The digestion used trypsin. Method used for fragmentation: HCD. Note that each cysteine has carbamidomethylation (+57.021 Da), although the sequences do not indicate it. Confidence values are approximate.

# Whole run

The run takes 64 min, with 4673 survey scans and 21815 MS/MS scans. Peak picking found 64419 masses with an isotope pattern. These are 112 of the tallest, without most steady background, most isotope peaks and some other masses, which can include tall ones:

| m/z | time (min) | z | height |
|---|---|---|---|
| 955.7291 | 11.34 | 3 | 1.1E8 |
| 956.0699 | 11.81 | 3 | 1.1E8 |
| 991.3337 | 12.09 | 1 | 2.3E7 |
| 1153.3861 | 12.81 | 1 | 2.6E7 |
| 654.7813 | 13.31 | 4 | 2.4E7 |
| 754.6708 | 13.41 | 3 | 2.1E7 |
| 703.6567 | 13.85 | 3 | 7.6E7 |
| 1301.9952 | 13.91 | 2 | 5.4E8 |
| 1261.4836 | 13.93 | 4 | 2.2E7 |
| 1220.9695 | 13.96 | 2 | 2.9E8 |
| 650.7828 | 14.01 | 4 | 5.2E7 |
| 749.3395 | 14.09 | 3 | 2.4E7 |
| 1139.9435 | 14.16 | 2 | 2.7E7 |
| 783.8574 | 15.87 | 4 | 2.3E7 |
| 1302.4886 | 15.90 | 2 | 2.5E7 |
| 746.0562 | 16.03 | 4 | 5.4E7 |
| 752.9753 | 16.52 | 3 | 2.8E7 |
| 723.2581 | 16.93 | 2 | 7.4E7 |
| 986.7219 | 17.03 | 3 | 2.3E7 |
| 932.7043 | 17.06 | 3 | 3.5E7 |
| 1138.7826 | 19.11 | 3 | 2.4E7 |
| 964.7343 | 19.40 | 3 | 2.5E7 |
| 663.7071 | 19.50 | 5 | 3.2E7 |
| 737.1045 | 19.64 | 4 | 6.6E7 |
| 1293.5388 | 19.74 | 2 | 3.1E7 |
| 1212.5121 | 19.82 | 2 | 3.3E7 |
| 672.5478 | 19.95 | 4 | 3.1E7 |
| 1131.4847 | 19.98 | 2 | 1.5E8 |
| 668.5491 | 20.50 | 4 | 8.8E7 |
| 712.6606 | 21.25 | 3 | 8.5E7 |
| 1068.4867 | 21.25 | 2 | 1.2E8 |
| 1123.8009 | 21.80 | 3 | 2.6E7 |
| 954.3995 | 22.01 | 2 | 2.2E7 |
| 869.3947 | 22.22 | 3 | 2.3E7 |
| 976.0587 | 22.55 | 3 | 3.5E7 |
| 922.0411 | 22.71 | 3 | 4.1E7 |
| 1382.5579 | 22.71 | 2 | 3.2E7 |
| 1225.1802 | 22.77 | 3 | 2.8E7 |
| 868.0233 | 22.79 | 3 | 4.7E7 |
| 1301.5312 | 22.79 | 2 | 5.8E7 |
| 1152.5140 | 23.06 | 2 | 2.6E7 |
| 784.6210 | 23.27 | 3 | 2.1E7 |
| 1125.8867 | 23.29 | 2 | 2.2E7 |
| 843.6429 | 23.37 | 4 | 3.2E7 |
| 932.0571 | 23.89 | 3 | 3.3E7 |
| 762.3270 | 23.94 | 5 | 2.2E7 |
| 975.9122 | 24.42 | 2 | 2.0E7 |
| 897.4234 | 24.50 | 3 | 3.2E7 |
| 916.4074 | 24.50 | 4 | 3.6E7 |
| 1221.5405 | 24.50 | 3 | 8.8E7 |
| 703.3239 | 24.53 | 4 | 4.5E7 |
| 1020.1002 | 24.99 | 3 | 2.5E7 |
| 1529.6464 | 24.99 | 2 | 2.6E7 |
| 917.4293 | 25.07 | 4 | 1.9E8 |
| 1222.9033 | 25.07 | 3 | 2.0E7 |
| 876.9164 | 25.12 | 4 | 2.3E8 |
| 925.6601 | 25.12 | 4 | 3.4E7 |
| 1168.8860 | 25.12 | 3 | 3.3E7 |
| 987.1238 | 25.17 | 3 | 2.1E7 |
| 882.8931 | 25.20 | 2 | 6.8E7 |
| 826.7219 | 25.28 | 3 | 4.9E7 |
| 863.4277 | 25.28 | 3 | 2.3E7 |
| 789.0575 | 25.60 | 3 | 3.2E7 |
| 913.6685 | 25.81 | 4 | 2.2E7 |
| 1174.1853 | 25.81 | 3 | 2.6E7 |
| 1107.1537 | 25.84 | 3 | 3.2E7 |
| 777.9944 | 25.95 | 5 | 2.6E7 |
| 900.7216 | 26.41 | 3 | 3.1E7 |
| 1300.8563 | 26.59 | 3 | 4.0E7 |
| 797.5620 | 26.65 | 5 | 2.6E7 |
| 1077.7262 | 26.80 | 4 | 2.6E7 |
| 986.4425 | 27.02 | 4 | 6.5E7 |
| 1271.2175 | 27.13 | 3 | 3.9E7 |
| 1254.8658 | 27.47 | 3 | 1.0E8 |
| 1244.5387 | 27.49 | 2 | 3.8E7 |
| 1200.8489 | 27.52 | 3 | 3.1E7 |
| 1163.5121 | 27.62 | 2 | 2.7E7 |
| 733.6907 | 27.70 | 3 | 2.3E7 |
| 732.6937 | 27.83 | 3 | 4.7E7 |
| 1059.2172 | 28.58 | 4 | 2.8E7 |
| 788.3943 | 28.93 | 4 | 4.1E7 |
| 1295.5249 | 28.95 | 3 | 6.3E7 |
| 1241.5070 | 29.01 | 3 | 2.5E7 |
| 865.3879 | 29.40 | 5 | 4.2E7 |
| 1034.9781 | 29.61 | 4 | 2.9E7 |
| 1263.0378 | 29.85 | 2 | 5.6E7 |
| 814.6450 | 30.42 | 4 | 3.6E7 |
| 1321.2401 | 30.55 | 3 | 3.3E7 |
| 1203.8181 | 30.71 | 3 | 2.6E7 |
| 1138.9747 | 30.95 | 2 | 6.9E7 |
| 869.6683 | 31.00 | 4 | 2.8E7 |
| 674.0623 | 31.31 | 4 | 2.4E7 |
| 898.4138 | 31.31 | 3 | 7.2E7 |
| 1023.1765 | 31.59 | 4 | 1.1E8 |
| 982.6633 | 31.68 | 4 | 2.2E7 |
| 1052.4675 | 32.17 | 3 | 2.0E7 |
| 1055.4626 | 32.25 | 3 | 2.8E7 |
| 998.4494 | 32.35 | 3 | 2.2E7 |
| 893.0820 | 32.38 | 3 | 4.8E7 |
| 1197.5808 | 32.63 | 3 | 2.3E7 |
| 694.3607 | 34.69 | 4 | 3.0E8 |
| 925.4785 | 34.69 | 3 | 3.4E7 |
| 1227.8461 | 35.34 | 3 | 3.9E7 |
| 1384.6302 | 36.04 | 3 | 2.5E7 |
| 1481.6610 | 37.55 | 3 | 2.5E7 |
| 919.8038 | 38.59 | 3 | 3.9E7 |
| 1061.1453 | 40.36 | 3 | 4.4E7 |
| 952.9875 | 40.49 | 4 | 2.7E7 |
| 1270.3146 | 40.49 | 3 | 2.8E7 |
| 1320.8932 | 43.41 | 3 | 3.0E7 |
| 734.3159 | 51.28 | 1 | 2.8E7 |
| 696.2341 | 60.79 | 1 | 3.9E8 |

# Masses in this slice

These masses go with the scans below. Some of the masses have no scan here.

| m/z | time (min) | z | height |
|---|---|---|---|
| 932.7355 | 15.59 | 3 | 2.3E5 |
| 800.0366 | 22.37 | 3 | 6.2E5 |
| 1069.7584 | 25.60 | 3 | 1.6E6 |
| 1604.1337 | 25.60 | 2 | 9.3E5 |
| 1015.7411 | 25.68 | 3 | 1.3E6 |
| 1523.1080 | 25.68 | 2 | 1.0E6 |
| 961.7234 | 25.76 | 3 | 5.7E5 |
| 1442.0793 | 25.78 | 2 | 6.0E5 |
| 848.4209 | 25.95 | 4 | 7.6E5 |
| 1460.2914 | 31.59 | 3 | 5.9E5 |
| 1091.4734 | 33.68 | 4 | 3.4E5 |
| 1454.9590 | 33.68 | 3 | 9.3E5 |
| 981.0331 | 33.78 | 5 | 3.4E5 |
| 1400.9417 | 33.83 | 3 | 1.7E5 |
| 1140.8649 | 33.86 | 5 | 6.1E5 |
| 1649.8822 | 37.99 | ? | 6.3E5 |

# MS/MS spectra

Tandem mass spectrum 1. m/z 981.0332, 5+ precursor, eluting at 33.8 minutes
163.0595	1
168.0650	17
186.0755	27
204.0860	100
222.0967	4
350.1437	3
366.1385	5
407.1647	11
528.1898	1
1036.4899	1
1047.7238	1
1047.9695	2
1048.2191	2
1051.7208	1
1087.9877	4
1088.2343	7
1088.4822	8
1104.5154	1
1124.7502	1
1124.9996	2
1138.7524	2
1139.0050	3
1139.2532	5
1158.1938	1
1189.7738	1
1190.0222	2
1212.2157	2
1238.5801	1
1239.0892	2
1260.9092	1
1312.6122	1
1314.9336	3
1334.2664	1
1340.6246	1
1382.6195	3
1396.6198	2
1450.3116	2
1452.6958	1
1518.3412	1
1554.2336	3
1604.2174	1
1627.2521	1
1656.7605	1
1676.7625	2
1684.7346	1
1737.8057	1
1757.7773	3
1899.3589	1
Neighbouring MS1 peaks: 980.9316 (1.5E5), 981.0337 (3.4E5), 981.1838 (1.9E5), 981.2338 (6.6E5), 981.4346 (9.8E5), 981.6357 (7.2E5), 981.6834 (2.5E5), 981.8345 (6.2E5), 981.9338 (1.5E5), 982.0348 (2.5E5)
Top candidate: no peptide assigned

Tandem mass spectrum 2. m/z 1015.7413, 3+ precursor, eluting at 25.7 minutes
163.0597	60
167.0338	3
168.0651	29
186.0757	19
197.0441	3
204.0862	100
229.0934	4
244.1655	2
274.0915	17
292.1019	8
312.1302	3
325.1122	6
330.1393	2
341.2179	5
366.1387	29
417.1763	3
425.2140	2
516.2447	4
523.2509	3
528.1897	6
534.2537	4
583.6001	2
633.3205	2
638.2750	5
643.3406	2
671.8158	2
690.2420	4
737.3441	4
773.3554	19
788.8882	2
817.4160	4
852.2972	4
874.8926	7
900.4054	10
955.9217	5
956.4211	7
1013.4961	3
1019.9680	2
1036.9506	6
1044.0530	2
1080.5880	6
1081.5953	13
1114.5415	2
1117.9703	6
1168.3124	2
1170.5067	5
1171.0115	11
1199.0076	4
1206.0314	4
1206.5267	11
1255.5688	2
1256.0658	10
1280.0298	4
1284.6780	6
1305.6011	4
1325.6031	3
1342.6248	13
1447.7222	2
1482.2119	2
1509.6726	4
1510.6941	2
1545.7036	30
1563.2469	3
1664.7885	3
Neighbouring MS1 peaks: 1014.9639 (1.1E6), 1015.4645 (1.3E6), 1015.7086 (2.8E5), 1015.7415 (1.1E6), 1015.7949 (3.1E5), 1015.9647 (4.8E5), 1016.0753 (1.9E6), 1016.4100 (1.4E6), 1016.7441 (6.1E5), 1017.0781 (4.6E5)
Top candidate: NNTIYVDNFDK with an N-glycan of about 1703 Da, composition not settled
Probability correct: 90%
Peak assignments: y_4 = 523.2509; y_5 = 638.2750; y_6 = 737.3441; y_7 = 900.4054; y_8 = 1013.4961; y_9 = 1114.5415; b_2 = 229.0934; b_3 = 330.1393; b_3-H2O = 312.1302; b_4-H2O = 425.2140; ox HexNAc-2H2O = 168.0651; ox HexNAc-H2O = 186.0757; ox HexNAc = 204.0862; ox HexHexNAc = 366.1387; ox Hex2HexNAc = 528.1897; Y2 3+ = 583.6001; Y0 2+ = 671.8158; Y1 2+ = 773.3554; Y2 2+ = 874.8926; Y3 2+ = 955.9217; Y4 2+ = 1036.9506; Y5 2+ = 1117.9703; Y0 = 1342.6248; Y1 = 1545.7036; Y3 2+ isotope = 956.4211

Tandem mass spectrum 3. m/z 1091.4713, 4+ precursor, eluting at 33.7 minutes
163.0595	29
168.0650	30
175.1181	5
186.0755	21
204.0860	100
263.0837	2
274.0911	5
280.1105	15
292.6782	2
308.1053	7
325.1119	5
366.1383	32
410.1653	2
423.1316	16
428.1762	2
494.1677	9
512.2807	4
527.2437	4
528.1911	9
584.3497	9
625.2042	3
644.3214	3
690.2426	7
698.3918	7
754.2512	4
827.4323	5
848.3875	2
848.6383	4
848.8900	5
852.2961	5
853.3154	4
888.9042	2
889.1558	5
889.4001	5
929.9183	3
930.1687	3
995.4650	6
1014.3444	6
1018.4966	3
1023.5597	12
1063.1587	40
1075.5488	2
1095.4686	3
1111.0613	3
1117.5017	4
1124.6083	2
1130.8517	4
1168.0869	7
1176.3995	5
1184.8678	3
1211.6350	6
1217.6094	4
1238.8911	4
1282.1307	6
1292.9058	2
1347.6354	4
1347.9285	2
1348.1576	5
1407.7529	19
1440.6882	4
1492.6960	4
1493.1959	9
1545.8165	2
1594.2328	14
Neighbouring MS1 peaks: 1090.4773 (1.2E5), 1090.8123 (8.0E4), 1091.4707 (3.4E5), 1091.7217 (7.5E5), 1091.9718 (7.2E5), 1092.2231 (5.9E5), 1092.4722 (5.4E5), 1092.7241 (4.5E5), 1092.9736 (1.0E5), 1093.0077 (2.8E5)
Top candidate: CFDAMEVDALN(+1378.48)SSHPVSTPVENPAQIR
Probability correct: 90%
Peak assignments: y_1 = 175.1181; y_5 = 584.3497; y_5 2+ = 292.6782; y_6 = 698.3918; y_7 = 827.4323; y_9 = 1023.5597; y_9 2+ = 512.2807; y_10 = 1124.6083; y_11 = 1211.6350; y_13 = 1407.7529; b_2 = 308.1053; b_3 = 423.1316; b_4 = 494.1677; b_5 = 625.2042; b_6 = 754.2512; b_7 = 853.3154; a_2 = 280.1105; ox HexNAc-2H2O = 168.0650; ox HexNAc-H2O = 186.0755; ox HexNAc = 204.0860; ox HexHexNAc = 366.1383; ox Hex2HexNAc = 528.1911; Y2 4+ = 848.3875; Y3 4+ = 888.9042; Y0 3+ = 995.4650; Y1 3+ = 1063.1587; Y2 3+ = 1130.8517; Y3 3+ = 1184.8678; Y4 3+ = 1238.8911; Y5 3+ = 1292.9058; Y0 2+ = 1492.6960; Y1 2+ = 1594.2328; Y2 4+ isotope = 848.6383; Y2 4+ 2nd isotope = 848.8900; Y3 4+ isotope = 889.1558; Y3 4+ 2nd isotope = 889.4001; Y0 2+ isotope = 1493.1959

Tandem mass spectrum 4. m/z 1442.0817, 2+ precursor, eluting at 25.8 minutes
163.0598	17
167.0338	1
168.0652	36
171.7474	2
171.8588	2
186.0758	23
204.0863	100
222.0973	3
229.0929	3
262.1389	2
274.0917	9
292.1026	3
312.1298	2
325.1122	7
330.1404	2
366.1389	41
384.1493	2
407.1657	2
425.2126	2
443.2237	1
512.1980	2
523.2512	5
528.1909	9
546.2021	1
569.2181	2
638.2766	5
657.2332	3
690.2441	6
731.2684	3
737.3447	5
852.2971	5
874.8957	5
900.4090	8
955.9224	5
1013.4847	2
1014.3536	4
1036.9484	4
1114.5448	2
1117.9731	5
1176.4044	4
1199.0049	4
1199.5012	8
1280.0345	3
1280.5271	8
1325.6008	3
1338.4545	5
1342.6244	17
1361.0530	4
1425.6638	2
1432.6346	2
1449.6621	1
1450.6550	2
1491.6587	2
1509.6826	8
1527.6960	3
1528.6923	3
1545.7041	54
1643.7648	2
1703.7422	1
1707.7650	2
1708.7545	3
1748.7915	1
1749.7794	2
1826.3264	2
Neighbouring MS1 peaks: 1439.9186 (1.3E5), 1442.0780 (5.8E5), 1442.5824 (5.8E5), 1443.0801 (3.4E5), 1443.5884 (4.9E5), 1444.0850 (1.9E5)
Top candidate: NNTIYVDNFDK carrying about 1541 Da of N-glycan of unsettled composition
Probability correct: 90%
Peak assignments: y_2 = 262.1389; y_4 = 523.2512; y_5 = 638.2766; y_6 = 737.3447; y_7 = 900.4090; y_8 = 1013.4847; y_9 = 1114.5448; b_2 = 229.0929; b_3 = 330.1404; b_4 = 443.2237; b_3-H2O = 312.1298; b_4-H2O = 425.2126; ox HexNAc-2H2O = 168.0652; ox HexNAc-H2O = 186.0758; ox HexNAc = 204.0863; ox HexHexNAc = 366.1389; ox Hex2HexNAc = 528.1909; Y2 2+ = 874.8957; Y3 2+ = 955.9224; Y4 2+ = 1036.9484; Y5 2+ = 1117.9731; Y0 = 1342.6244; Y1 = 1545.7041; Y2 = 1748.7915

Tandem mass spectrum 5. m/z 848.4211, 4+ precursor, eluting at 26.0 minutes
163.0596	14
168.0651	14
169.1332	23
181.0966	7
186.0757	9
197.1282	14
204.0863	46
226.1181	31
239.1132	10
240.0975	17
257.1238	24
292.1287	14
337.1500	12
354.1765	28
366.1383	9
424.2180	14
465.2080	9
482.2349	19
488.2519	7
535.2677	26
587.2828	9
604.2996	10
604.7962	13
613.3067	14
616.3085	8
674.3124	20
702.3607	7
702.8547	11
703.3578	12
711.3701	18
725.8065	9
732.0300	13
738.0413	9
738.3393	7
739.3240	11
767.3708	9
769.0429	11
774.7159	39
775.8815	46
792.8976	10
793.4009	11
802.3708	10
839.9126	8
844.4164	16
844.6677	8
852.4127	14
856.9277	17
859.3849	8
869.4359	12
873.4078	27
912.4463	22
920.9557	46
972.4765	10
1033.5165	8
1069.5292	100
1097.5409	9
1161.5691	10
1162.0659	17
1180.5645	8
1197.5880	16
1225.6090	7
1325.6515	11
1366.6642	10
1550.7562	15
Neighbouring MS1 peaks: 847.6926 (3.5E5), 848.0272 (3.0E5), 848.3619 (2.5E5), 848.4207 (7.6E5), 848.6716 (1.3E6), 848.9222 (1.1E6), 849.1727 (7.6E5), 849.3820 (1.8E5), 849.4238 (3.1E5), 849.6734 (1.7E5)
Top candidate: QQQPHHIPTSAPVYQQPQQQPVAQSYGGYK
Probability correct: 98%
Peak assignments: y_4 = 424.2180; y_5 = 587.2828; y_6 = 674.3124; y_7 = 802.3708; y_8 = 873.4078; y_9 = 972.4765; y_10 = 1069.5292; y_10 2+ = 535.2677; y_11 = 1197.5880; y_12 = 1325.6515; y_14 = 1550.7562; y_14 2+ = 775.8815; y_15 2+ = 839.9126; b_2 = 257.1238; b_4 = 482.2349; b_7 = 869.4359; b_11 = 1225.6090; b_11 2+ = 613.3067; b_13 2+ = 711.3701; b_14 2+ = 792.8976; b_15 2+ = 856.9277; b_16 2+ = 920.9557; b_18 2+ = 1033.5165; b_19 2+ = 1097.5409; b_19 3+ = 732.0300; b_20 2+ = 1161.5691; b_20 3+ = 774.7159; y_11-NH3 = 1180.5645; y_14-NH3 2+ = 767.3708; b_2-H2O = 239.1132; b_2-NH3 = 240.0975; b_4-NH3 = 465.2080; b_6-H2O = 738.3393; b_6-NH3 = 739.3240; b_7-NH3 = 852.4127; b_11-H2O 2+ = 604.2996; b_11-NH3 2+ = 604.7962; b_13-H2O 2+ = 702.3607; b_13-NH3 2+ = 702.8547; b_16-NH3 2+ = 912.4463; internal PV-CO = 169.1332; internal PV = 197.1282; internal QP = 226.1181; internal YQ = 292.1287; internal QQP = 354.1765; internal PVYQ = 488.2519; internal PVYQQ = 616.3085; b_13-NH3 2+ isotope = 703.3578; b_14 2+ isotope = 793.4009; b_20 2+ isotope = 1162.0659

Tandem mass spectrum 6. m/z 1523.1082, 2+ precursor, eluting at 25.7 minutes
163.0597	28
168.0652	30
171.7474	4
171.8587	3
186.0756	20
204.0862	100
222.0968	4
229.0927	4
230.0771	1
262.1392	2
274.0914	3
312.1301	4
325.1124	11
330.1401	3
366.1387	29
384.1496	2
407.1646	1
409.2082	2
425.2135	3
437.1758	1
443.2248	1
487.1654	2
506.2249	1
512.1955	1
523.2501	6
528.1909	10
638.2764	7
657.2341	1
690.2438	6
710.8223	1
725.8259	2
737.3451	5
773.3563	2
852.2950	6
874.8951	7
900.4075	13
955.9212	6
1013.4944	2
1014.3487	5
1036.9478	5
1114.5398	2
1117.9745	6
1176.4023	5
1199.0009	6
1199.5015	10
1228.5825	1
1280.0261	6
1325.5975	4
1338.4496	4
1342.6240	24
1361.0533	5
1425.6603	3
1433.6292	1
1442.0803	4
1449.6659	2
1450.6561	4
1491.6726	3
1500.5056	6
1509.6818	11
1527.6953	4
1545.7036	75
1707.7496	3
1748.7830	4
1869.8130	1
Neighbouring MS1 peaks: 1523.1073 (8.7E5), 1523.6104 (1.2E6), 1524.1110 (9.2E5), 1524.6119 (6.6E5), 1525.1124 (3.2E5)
Top candidate: NNTIYVDNFDK carrying about 1703 Da of N-glycan of unsettled composition
Probability correct: 90%
Peak assignments: y_2 = 262.1392; y_3 = 409.2082; y_4 = 523.2501; y_5 = 638.2764; y_6 = 737.3451; y_7 = 900.4075; y_8 = 1013.4944; y_9 = 1114.5398; y_10 = 1228.5825; b_2 = 229.0927; b_3 = 330.1401; b_4 = 443.2248; y_4-NH3 = 506.2249; b_3-H2O = 312.1301; b_4-H2O = 425.2135; ox HexNAc-2H2O = 168.0652; ox HexNAc-H2O = 186.0756; ox HexNAc = 204.0862; ox HexHexNAc = 366.1387; ox Hex2HexNAc = 528.1909; Y1 2+ = 773.3563; Y2 2+ = 874.8951; Y3 2+ = 955.9212; Y4 2+ = 1036.9478; Y5 2+ = 1117.9745; Y0 = 1342.6240; Y1 = 1545.7036; Y2 = 1748.7830; internal DN = 230.0771

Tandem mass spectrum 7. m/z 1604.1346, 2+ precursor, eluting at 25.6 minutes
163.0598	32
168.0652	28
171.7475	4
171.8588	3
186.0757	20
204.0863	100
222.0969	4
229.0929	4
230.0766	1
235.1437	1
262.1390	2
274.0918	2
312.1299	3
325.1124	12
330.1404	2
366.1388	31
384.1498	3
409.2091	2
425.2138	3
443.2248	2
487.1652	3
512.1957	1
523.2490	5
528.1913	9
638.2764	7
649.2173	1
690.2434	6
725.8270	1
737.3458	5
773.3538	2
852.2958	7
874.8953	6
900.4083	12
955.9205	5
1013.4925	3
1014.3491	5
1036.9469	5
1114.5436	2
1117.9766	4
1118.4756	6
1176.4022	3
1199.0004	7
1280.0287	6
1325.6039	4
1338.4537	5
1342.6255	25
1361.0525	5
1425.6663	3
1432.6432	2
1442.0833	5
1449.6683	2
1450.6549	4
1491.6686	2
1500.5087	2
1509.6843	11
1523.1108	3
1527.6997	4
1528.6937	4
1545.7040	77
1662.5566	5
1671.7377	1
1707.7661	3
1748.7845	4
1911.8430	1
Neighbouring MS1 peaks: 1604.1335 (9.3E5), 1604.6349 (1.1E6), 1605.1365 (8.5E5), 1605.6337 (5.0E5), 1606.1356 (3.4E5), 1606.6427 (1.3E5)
Top candidate: NNTIYVDNFDK carrying about 1865 Da of N-glycan of unsettled composition
Probability correct: 90%
Peak assignments: y_2 = 262.1390; y_3 = 409.2091; y_4 = 523.2490; y_5 = 638.2764; y_6 = 737.3458; y_7 = 900.4083; y_8 = 1013.4925; y_9 = 1114.5436; b_2 = 229.0929; b_3 = 330.1404; b_4 = 443.2248; b_3-H2O = 312.1299; b_4-H2O = 425.2138; ox HexNAc-2H2O = 168.0652; ox HexNAc-H2O = 186.0757; ox HexNAc = 204.0863; ox HexHexNAc = 366.1388; ox Hex2HexNAc = 528.1913; Y1 2+ = 773.3538; Y2 2+ = 874.8953; Y3 2+ = 955.9205; Y4 2+ = 1036.9469; Y5 2+ = 1117.9766; Y0 = 1342.6255; Y1 = 1545.7040; Y2 = 1748.7845; internal DN = 230.0766; Y5 2+ isotope = 1118.4756

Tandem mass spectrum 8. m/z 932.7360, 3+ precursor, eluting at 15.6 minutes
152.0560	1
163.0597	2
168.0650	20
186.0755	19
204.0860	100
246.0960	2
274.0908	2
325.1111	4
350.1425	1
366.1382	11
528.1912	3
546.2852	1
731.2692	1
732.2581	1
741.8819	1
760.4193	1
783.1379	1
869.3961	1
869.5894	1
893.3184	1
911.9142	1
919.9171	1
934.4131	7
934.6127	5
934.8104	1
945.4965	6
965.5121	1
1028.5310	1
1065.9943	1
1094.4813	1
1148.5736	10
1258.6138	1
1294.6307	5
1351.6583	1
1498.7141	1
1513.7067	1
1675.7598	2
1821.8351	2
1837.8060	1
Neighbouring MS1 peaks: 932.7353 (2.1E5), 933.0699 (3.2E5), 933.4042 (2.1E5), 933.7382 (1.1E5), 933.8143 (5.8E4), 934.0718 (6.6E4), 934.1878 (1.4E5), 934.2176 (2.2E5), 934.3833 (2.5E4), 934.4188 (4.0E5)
Top candidate: N(+1850.69)ATLAEQAK
Probability correct: 90%
Peak assignments: y_5 = 546.2852; y_7 = 760.4193; ox HexNAc-2H2O = 168.0650; ox HexNAc-H2O = 186.0755; ox HexNAc = 204.0860; ox HexHexNAc = 366.1382; ox Hex2HexNAc = 528.1912; Y0 = 945.4965; Y1 = 1148.5736; Y1+Fuc = 1294.6307; Y2 = 1351.6583; Y3 = 1513.7067; Y4 = 1675.7598; Y5 = 1837.8060

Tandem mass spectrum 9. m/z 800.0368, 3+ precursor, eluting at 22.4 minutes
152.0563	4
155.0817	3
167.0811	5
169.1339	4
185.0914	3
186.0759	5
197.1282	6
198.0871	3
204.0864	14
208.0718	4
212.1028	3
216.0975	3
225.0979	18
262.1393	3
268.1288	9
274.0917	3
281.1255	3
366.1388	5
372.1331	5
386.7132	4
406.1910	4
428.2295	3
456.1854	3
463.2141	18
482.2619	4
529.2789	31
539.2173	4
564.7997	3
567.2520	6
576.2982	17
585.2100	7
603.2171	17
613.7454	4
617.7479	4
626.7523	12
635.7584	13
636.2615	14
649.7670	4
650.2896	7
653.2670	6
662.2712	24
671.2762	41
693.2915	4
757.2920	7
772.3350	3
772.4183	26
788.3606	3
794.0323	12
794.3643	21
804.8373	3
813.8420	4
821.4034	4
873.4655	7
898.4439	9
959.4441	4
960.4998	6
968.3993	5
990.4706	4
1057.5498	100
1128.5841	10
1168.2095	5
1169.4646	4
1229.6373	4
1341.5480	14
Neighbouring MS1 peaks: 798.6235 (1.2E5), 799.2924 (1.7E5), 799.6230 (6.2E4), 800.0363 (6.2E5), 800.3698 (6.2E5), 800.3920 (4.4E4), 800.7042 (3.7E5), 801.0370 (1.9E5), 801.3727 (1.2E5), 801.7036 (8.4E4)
Top candidate: SHM(+15.99)SGSPGPGGSNTAPSTPVIGGSDK
Probability correct: 99%
Peak assignments: y_2 = 262.1393; y_4 = 406.1910; y_5 = 463.2141; y_6 = 576.2982; y_8 = 772.4183; y_8 2+ = 386.7132; y_9 = 873.4655; y_10 = 960.4998; y_11 = 1057.5498; y_11 2+ = 529.2789; y_12 = 1128.5841; y_12 2+ = 564.7997; y_13 = 1229.6373; y_18 2+ = 821.4034; y_20 2+ = 898.4439; b_2 = 225.0979; b_3 = 372.1331; b_6 = 603.2171; b_8 = 757.2920; b_10 2+ = 456.1854; b_13 = 1169.4646; b_14 2+ = 635.7584; b_15 = 1341.5480; b_15 2+ = 671.2762; b_18 2+ = 813.8420; y_9-H2O 2+ = 428.2295; b_6-CH4SO = 539.2173; b_6-H2O = 585.2100; b_8-CH4SO = 693.2915; b_14-H2O 2+ = 626.7523; b_15-H2O 2+ = 662.2712; b_18-H2O 2+ = 804.8373; b_21-H2O 2+ = 959.4441; precursor-H2O 3+ = 794.0323; precursor-NH3 3+ = 794.3643; internal PG = 155.0817; internal SP-H2O = 167.0811; internal PV-CO = 169.1339; internal SP = 185.0914; internal PV = 197.1282; internal NT-H2O = 198.0871; internal GPG = 212.1028; internal NT = 216.0975; internal PSTPV = 482.2619; b_14 2+ isotope = 636.2615

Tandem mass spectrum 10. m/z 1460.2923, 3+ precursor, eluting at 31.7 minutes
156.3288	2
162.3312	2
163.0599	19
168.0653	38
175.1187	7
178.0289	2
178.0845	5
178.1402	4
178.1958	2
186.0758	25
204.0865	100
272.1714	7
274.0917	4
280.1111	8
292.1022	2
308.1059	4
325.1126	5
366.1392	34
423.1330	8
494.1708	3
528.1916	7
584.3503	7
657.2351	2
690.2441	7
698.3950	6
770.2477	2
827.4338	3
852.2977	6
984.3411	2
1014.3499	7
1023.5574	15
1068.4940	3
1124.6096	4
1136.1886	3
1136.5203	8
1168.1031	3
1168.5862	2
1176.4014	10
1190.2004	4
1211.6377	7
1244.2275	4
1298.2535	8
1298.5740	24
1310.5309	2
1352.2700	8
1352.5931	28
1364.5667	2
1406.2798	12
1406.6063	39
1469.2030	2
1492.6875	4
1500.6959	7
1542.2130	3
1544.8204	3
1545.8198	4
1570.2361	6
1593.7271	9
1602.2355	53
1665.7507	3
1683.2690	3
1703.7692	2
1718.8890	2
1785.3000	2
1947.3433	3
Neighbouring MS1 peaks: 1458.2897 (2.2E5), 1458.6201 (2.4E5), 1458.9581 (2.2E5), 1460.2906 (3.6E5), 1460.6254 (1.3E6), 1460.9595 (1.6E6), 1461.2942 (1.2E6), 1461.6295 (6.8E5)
Top candidate: CFDAM(+15.99)EVDALNSSHPVSTPVENPAQIR, glycosylated (about 1378 Da of glycan, composition uncertain)
Probability correct: 90%
Peak assignments: y_1 = 175.1187; y_5 = 584.3503; y_6 = 698.3950; y_7 = 827.4338; y_9 = 1023.5574; y_10 = 1124.6096; y_11 = 1211.6377; y_14 = 1544.8204; y_16 = 1718.8890; b_2 = 308.1059; b_3 = 423.1330; b_4 = 494.1708; b_6 = 770.2477; b_8 = 984.3411; a_2 = 280.1111; ox HexNAc-2H2O = 168.0653; ox HexNAc-H2O = 186.0758; ox HexNAc = 204.0865; ox HexHexNAc = 366.1392; ox Hex2HexNAc = 528.1916; Y1 3+ = 1068.4940; Y2 3+ = 1136.1886; Y3 3+ = 1190.2004; Y4 3+ = 1244.2275; Y0 2+ = 1500.6959; Y1 2+ = 1602.2355; Y2 2+ = 1703.7692; Y2 3+ isotope = 1136.5203; y_14 isotope = 1545.8198

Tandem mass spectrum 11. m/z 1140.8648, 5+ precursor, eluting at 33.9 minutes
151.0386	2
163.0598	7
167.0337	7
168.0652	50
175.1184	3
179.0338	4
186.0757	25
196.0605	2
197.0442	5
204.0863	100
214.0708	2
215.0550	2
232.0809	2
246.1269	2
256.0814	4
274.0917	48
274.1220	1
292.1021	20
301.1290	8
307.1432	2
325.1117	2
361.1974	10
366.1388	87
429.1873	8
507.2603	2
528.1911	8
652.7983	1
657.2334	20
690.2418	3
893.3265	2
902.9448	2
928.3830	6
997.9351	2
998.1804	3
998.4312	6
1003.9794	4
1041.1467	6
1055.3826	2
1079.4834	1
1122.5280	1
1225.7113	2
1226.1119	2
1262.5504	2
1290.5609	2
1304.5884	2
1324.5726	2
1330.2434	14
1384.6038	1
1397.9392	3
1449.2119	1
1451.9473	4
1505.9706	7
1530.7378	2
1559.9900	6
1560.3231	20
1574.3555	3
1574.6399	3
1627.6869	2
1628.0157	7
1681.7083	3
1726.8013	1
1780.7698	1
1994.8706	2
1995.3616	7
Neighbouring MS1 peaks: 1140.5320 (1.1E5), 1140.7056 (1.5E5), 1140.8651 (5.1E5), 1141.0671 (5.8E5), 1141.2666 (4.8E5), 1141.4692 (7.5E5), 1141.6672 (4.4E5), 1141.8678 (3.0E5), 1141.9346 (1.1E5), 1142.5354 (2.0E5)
Top candidate: no peptide assigned

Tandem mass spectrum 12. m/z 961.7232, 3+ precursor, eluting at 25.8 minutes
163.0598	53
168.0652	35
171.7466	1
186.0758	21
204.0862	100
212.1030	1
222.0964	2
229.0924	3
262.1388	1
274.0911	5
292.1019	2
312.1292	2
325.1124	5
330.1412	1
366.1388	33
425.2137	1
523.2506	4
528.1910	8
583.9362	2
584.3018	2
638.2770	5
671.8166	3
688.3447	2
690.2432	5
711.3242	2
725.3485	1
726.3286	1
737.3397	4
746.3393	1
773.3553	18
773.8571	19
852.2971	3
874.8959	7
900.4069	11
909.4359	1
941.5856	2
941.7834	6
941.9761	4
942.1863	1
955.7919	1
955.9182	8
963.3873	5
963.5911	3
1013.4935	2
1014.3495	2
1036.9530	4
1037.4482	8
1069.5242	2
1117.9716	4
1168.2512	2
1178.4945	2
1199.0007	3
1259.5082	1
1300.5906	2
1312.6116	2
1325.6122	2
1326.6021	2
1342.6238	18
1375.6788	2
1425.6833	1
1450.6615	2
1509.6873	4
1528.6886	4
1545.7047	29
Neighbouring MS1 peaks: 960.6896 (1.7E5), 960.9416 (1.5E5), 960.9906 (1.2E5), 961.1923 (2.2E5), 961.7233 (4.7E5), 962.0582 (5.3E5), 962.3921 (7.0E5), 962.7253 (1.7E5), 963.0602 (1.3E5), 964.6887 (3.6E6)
Top candidate: NNTIYVDNFDK, glycosylated (about 1541 Da of glycan, composition uncertain)
Probability correct: 90%
Peak assignments: y_2 = 262.1388; y_4 = 523.2506; y_5 = 638.2770; y_6 = 737.3397; y_7 = 900.4069; y_8 = 1013.4935; b_2 = 229.0924; b_3 = 330.1412; b_3-H2O = 312.1292; b_4-H2O = 425.2137; ox HexNAc-2H2O = 168.0652; ox HexNAc-H2O = 186.0758; ox HexNAc = 204.0862; ox HexHexNAc = 366.1388; ox Hex2HexNAc = 528.1910; Y0 2+ = 671.8166; Y1 2+ = 773.3553; Y2 2+ = 874.8959; Y3 2+ = 955.9182; Y4 2+ = 1036.9530; Y5 2+ = 1117.9716; Y0 = 1342.6238; Y1 = 1545.7047; Y1 2+ isotope = 773.8571; Y4 2+ isotope = 1037.4482

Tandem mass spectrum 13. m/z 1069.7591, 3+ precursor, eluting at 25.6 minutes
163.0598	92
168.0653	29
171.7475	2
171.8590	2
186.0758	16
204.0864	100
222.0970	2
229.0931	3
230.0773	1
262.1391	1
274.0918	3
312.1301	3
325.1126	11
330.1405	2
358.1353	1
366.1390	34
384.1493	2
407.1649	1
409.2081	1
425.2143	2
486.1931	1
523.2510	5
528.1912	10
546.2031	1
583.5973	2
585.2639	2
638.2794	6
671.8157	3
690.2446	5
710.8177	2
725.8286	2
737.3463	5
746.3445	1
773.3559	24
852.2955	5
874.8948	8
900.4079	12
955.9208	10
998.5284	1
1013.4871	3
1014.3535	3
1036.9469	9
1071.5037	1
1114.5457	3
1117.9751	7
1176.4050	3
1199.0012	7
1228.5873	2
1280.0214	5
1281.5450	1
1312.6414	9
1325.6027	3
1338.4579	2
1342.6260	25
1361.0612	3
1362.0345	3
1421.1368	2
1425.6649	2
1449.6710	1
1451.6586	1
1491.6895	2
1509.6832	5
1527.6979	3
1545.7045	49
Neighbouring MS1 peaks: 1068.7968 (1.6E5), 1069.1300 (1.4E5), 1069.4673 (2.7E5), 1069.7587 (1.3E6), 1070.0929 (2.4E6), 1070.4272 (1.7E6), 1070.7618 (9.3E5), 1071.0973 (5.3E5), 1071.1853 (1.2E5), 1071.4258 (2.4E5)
Top candidate: N(+1864.63)NTIYVDNFDK
Probability correct: 90%
Peak assignments: y_2 = 262.1391; y_3 = 409.2081; y_4 = 523.2510; y_5 = 638.2794; y_6 = 737.3463; y_7 = 900.4079; y_8 = 1013.4871; y_9 = 1114.5457; y_10 = 1228.5873; b_2 = 229.0931; b_3 = 330.1405; b_3-H2O = 312.1301; b_4-H2O = 425.2143; ox HexNAc-2H2O = 168.0653; ox HexNAc-H2O = 186.0758; ox HexNAc = 204.0864; ox HexHexNAc = 366.1390; ox Hex2HexNAc = 528.1912; Y2 3+ = 583.5973; Y0 2+ = 671.8157; Y1 2+ = 773.3559; Y2 2+ = 874.8948; Y3 2+ = 955.9208; Y4 2+ = 1036.9469; Y5 2+ = 1117.9751; Y0 = 1342.6260; Y1 = 1545.7045; internal DN = 230.0773

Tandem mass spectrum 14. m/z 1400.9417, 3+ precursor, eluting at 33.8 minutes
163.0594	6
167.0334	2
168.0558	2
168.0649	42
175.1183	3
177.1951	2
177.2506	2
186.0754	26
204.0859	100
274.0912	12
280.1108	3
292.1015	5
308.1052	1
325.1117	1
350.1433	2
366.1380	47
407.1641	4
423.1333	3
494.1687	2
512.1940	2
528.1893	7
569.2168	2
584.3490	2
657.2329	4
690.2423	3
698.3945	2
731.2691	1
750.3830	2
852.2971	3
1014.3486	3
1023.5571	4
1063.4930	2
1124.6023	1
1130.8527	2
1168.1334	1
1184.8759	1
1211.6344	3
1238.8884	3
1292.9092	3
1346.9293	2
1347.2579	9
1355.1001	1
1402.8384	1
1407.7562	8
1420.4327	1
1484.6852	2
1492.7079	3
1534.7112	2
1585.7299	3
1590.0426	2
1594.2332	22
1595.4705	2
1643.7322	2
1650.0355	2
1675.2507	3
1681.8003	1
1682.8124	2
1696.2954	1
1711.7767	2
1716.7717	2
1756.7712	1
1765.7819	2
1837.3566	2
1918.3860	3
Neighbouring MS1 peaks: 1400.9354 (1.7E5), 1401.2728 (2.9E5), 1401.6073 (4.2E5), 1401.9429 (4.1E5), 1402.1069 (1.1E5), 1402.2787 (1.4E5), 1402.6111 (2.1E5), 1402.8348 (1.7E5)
Top candidate: CFDAM(+15.99)EVDALNSSHPVSTPVENPAQIR, glycosylated (about 1200 Da of glycan, composition uncertain)
Probability correct: 90%
Peak assignments: y_1 = 175.1183; y_5 = 584.3490; y_6 = 698.3945; y_9 = 1023.5571; y_10 = 1124.6023; y_11 = 1211.6344; y_13 = 1407.7562; b_2 = 308.1052; b_3 = 423.1333; b_4 = 494.1687; a_2 = 280.1108; ox HexNAc-2H2O = 168.0649; ox HexNAc-H2O = 186.0754; ox HexNAc = 204.0859; ox HexHexNAc = 366.1380; ox HexHexNAcFuc = 512.1940; ox Hex2HexNAc = 528.1893; Y2+Fuc 3+ = 1184.8759; Y1+Fuc 2+ = 1675.2507

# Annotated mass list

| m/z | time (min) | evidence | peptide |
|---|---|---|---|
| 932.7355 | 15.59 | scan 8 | N(+1850.69)ATLAEQAK |
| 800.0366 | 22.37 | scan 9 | SHM(+15.99)SGSPGPGGSNTAPSTPVIGGSDK |
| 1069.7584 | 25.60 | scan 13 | N(+1864.63)NTIYVDNFDK |
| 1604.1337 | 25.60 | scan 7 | NNTIYVDNFDK plus an N-glycan near 1865 Da; its composition is open |
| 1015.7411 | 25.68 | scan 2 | NNTIYVDNFDK, glycosylated (about 1703 Da of glycan, composition uncertain) |
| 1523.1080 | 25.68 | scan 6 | NNTIYVDNFDK carrying about 1703 Da of N-glycan of unsettled composition |
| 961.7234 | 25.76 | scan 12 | NNTIYVDNFDK carrying about 1541 Da of N-glycan of unsettled composition |
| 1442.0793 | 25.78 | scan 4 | NNTIYVDNFDK carrying about 1541 Da of N-glycan of unsettled composition |
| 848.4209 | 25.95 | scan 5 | QQQPHHIPTSAPVYQQPQQQPVAQSYGGYK |
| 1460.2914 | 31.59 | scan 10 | CFDAM(+15.99)EVDALNSSHPVSTPVENPAQIR carrying about 1378 Da of N-glycan of unsettled composition |
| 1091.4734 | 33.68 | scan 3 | CFDAMEVDALN(+1378.48)SSHPVSTPVENPAQIR |
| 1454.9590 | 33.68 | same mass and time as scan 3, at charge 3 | CFDAMEVDALN(+1378.48)SSHPVSTPVENPAQIR |
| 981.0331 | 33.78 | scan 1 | unknown |
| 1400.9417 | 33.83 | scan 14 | CFDAM(+15.99)EVDALNSSHPVSTPVENPAQIR, glycosylated (about 1200 Da of glycan, composition uncertain) |
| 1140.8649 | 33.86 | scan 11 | unknown |
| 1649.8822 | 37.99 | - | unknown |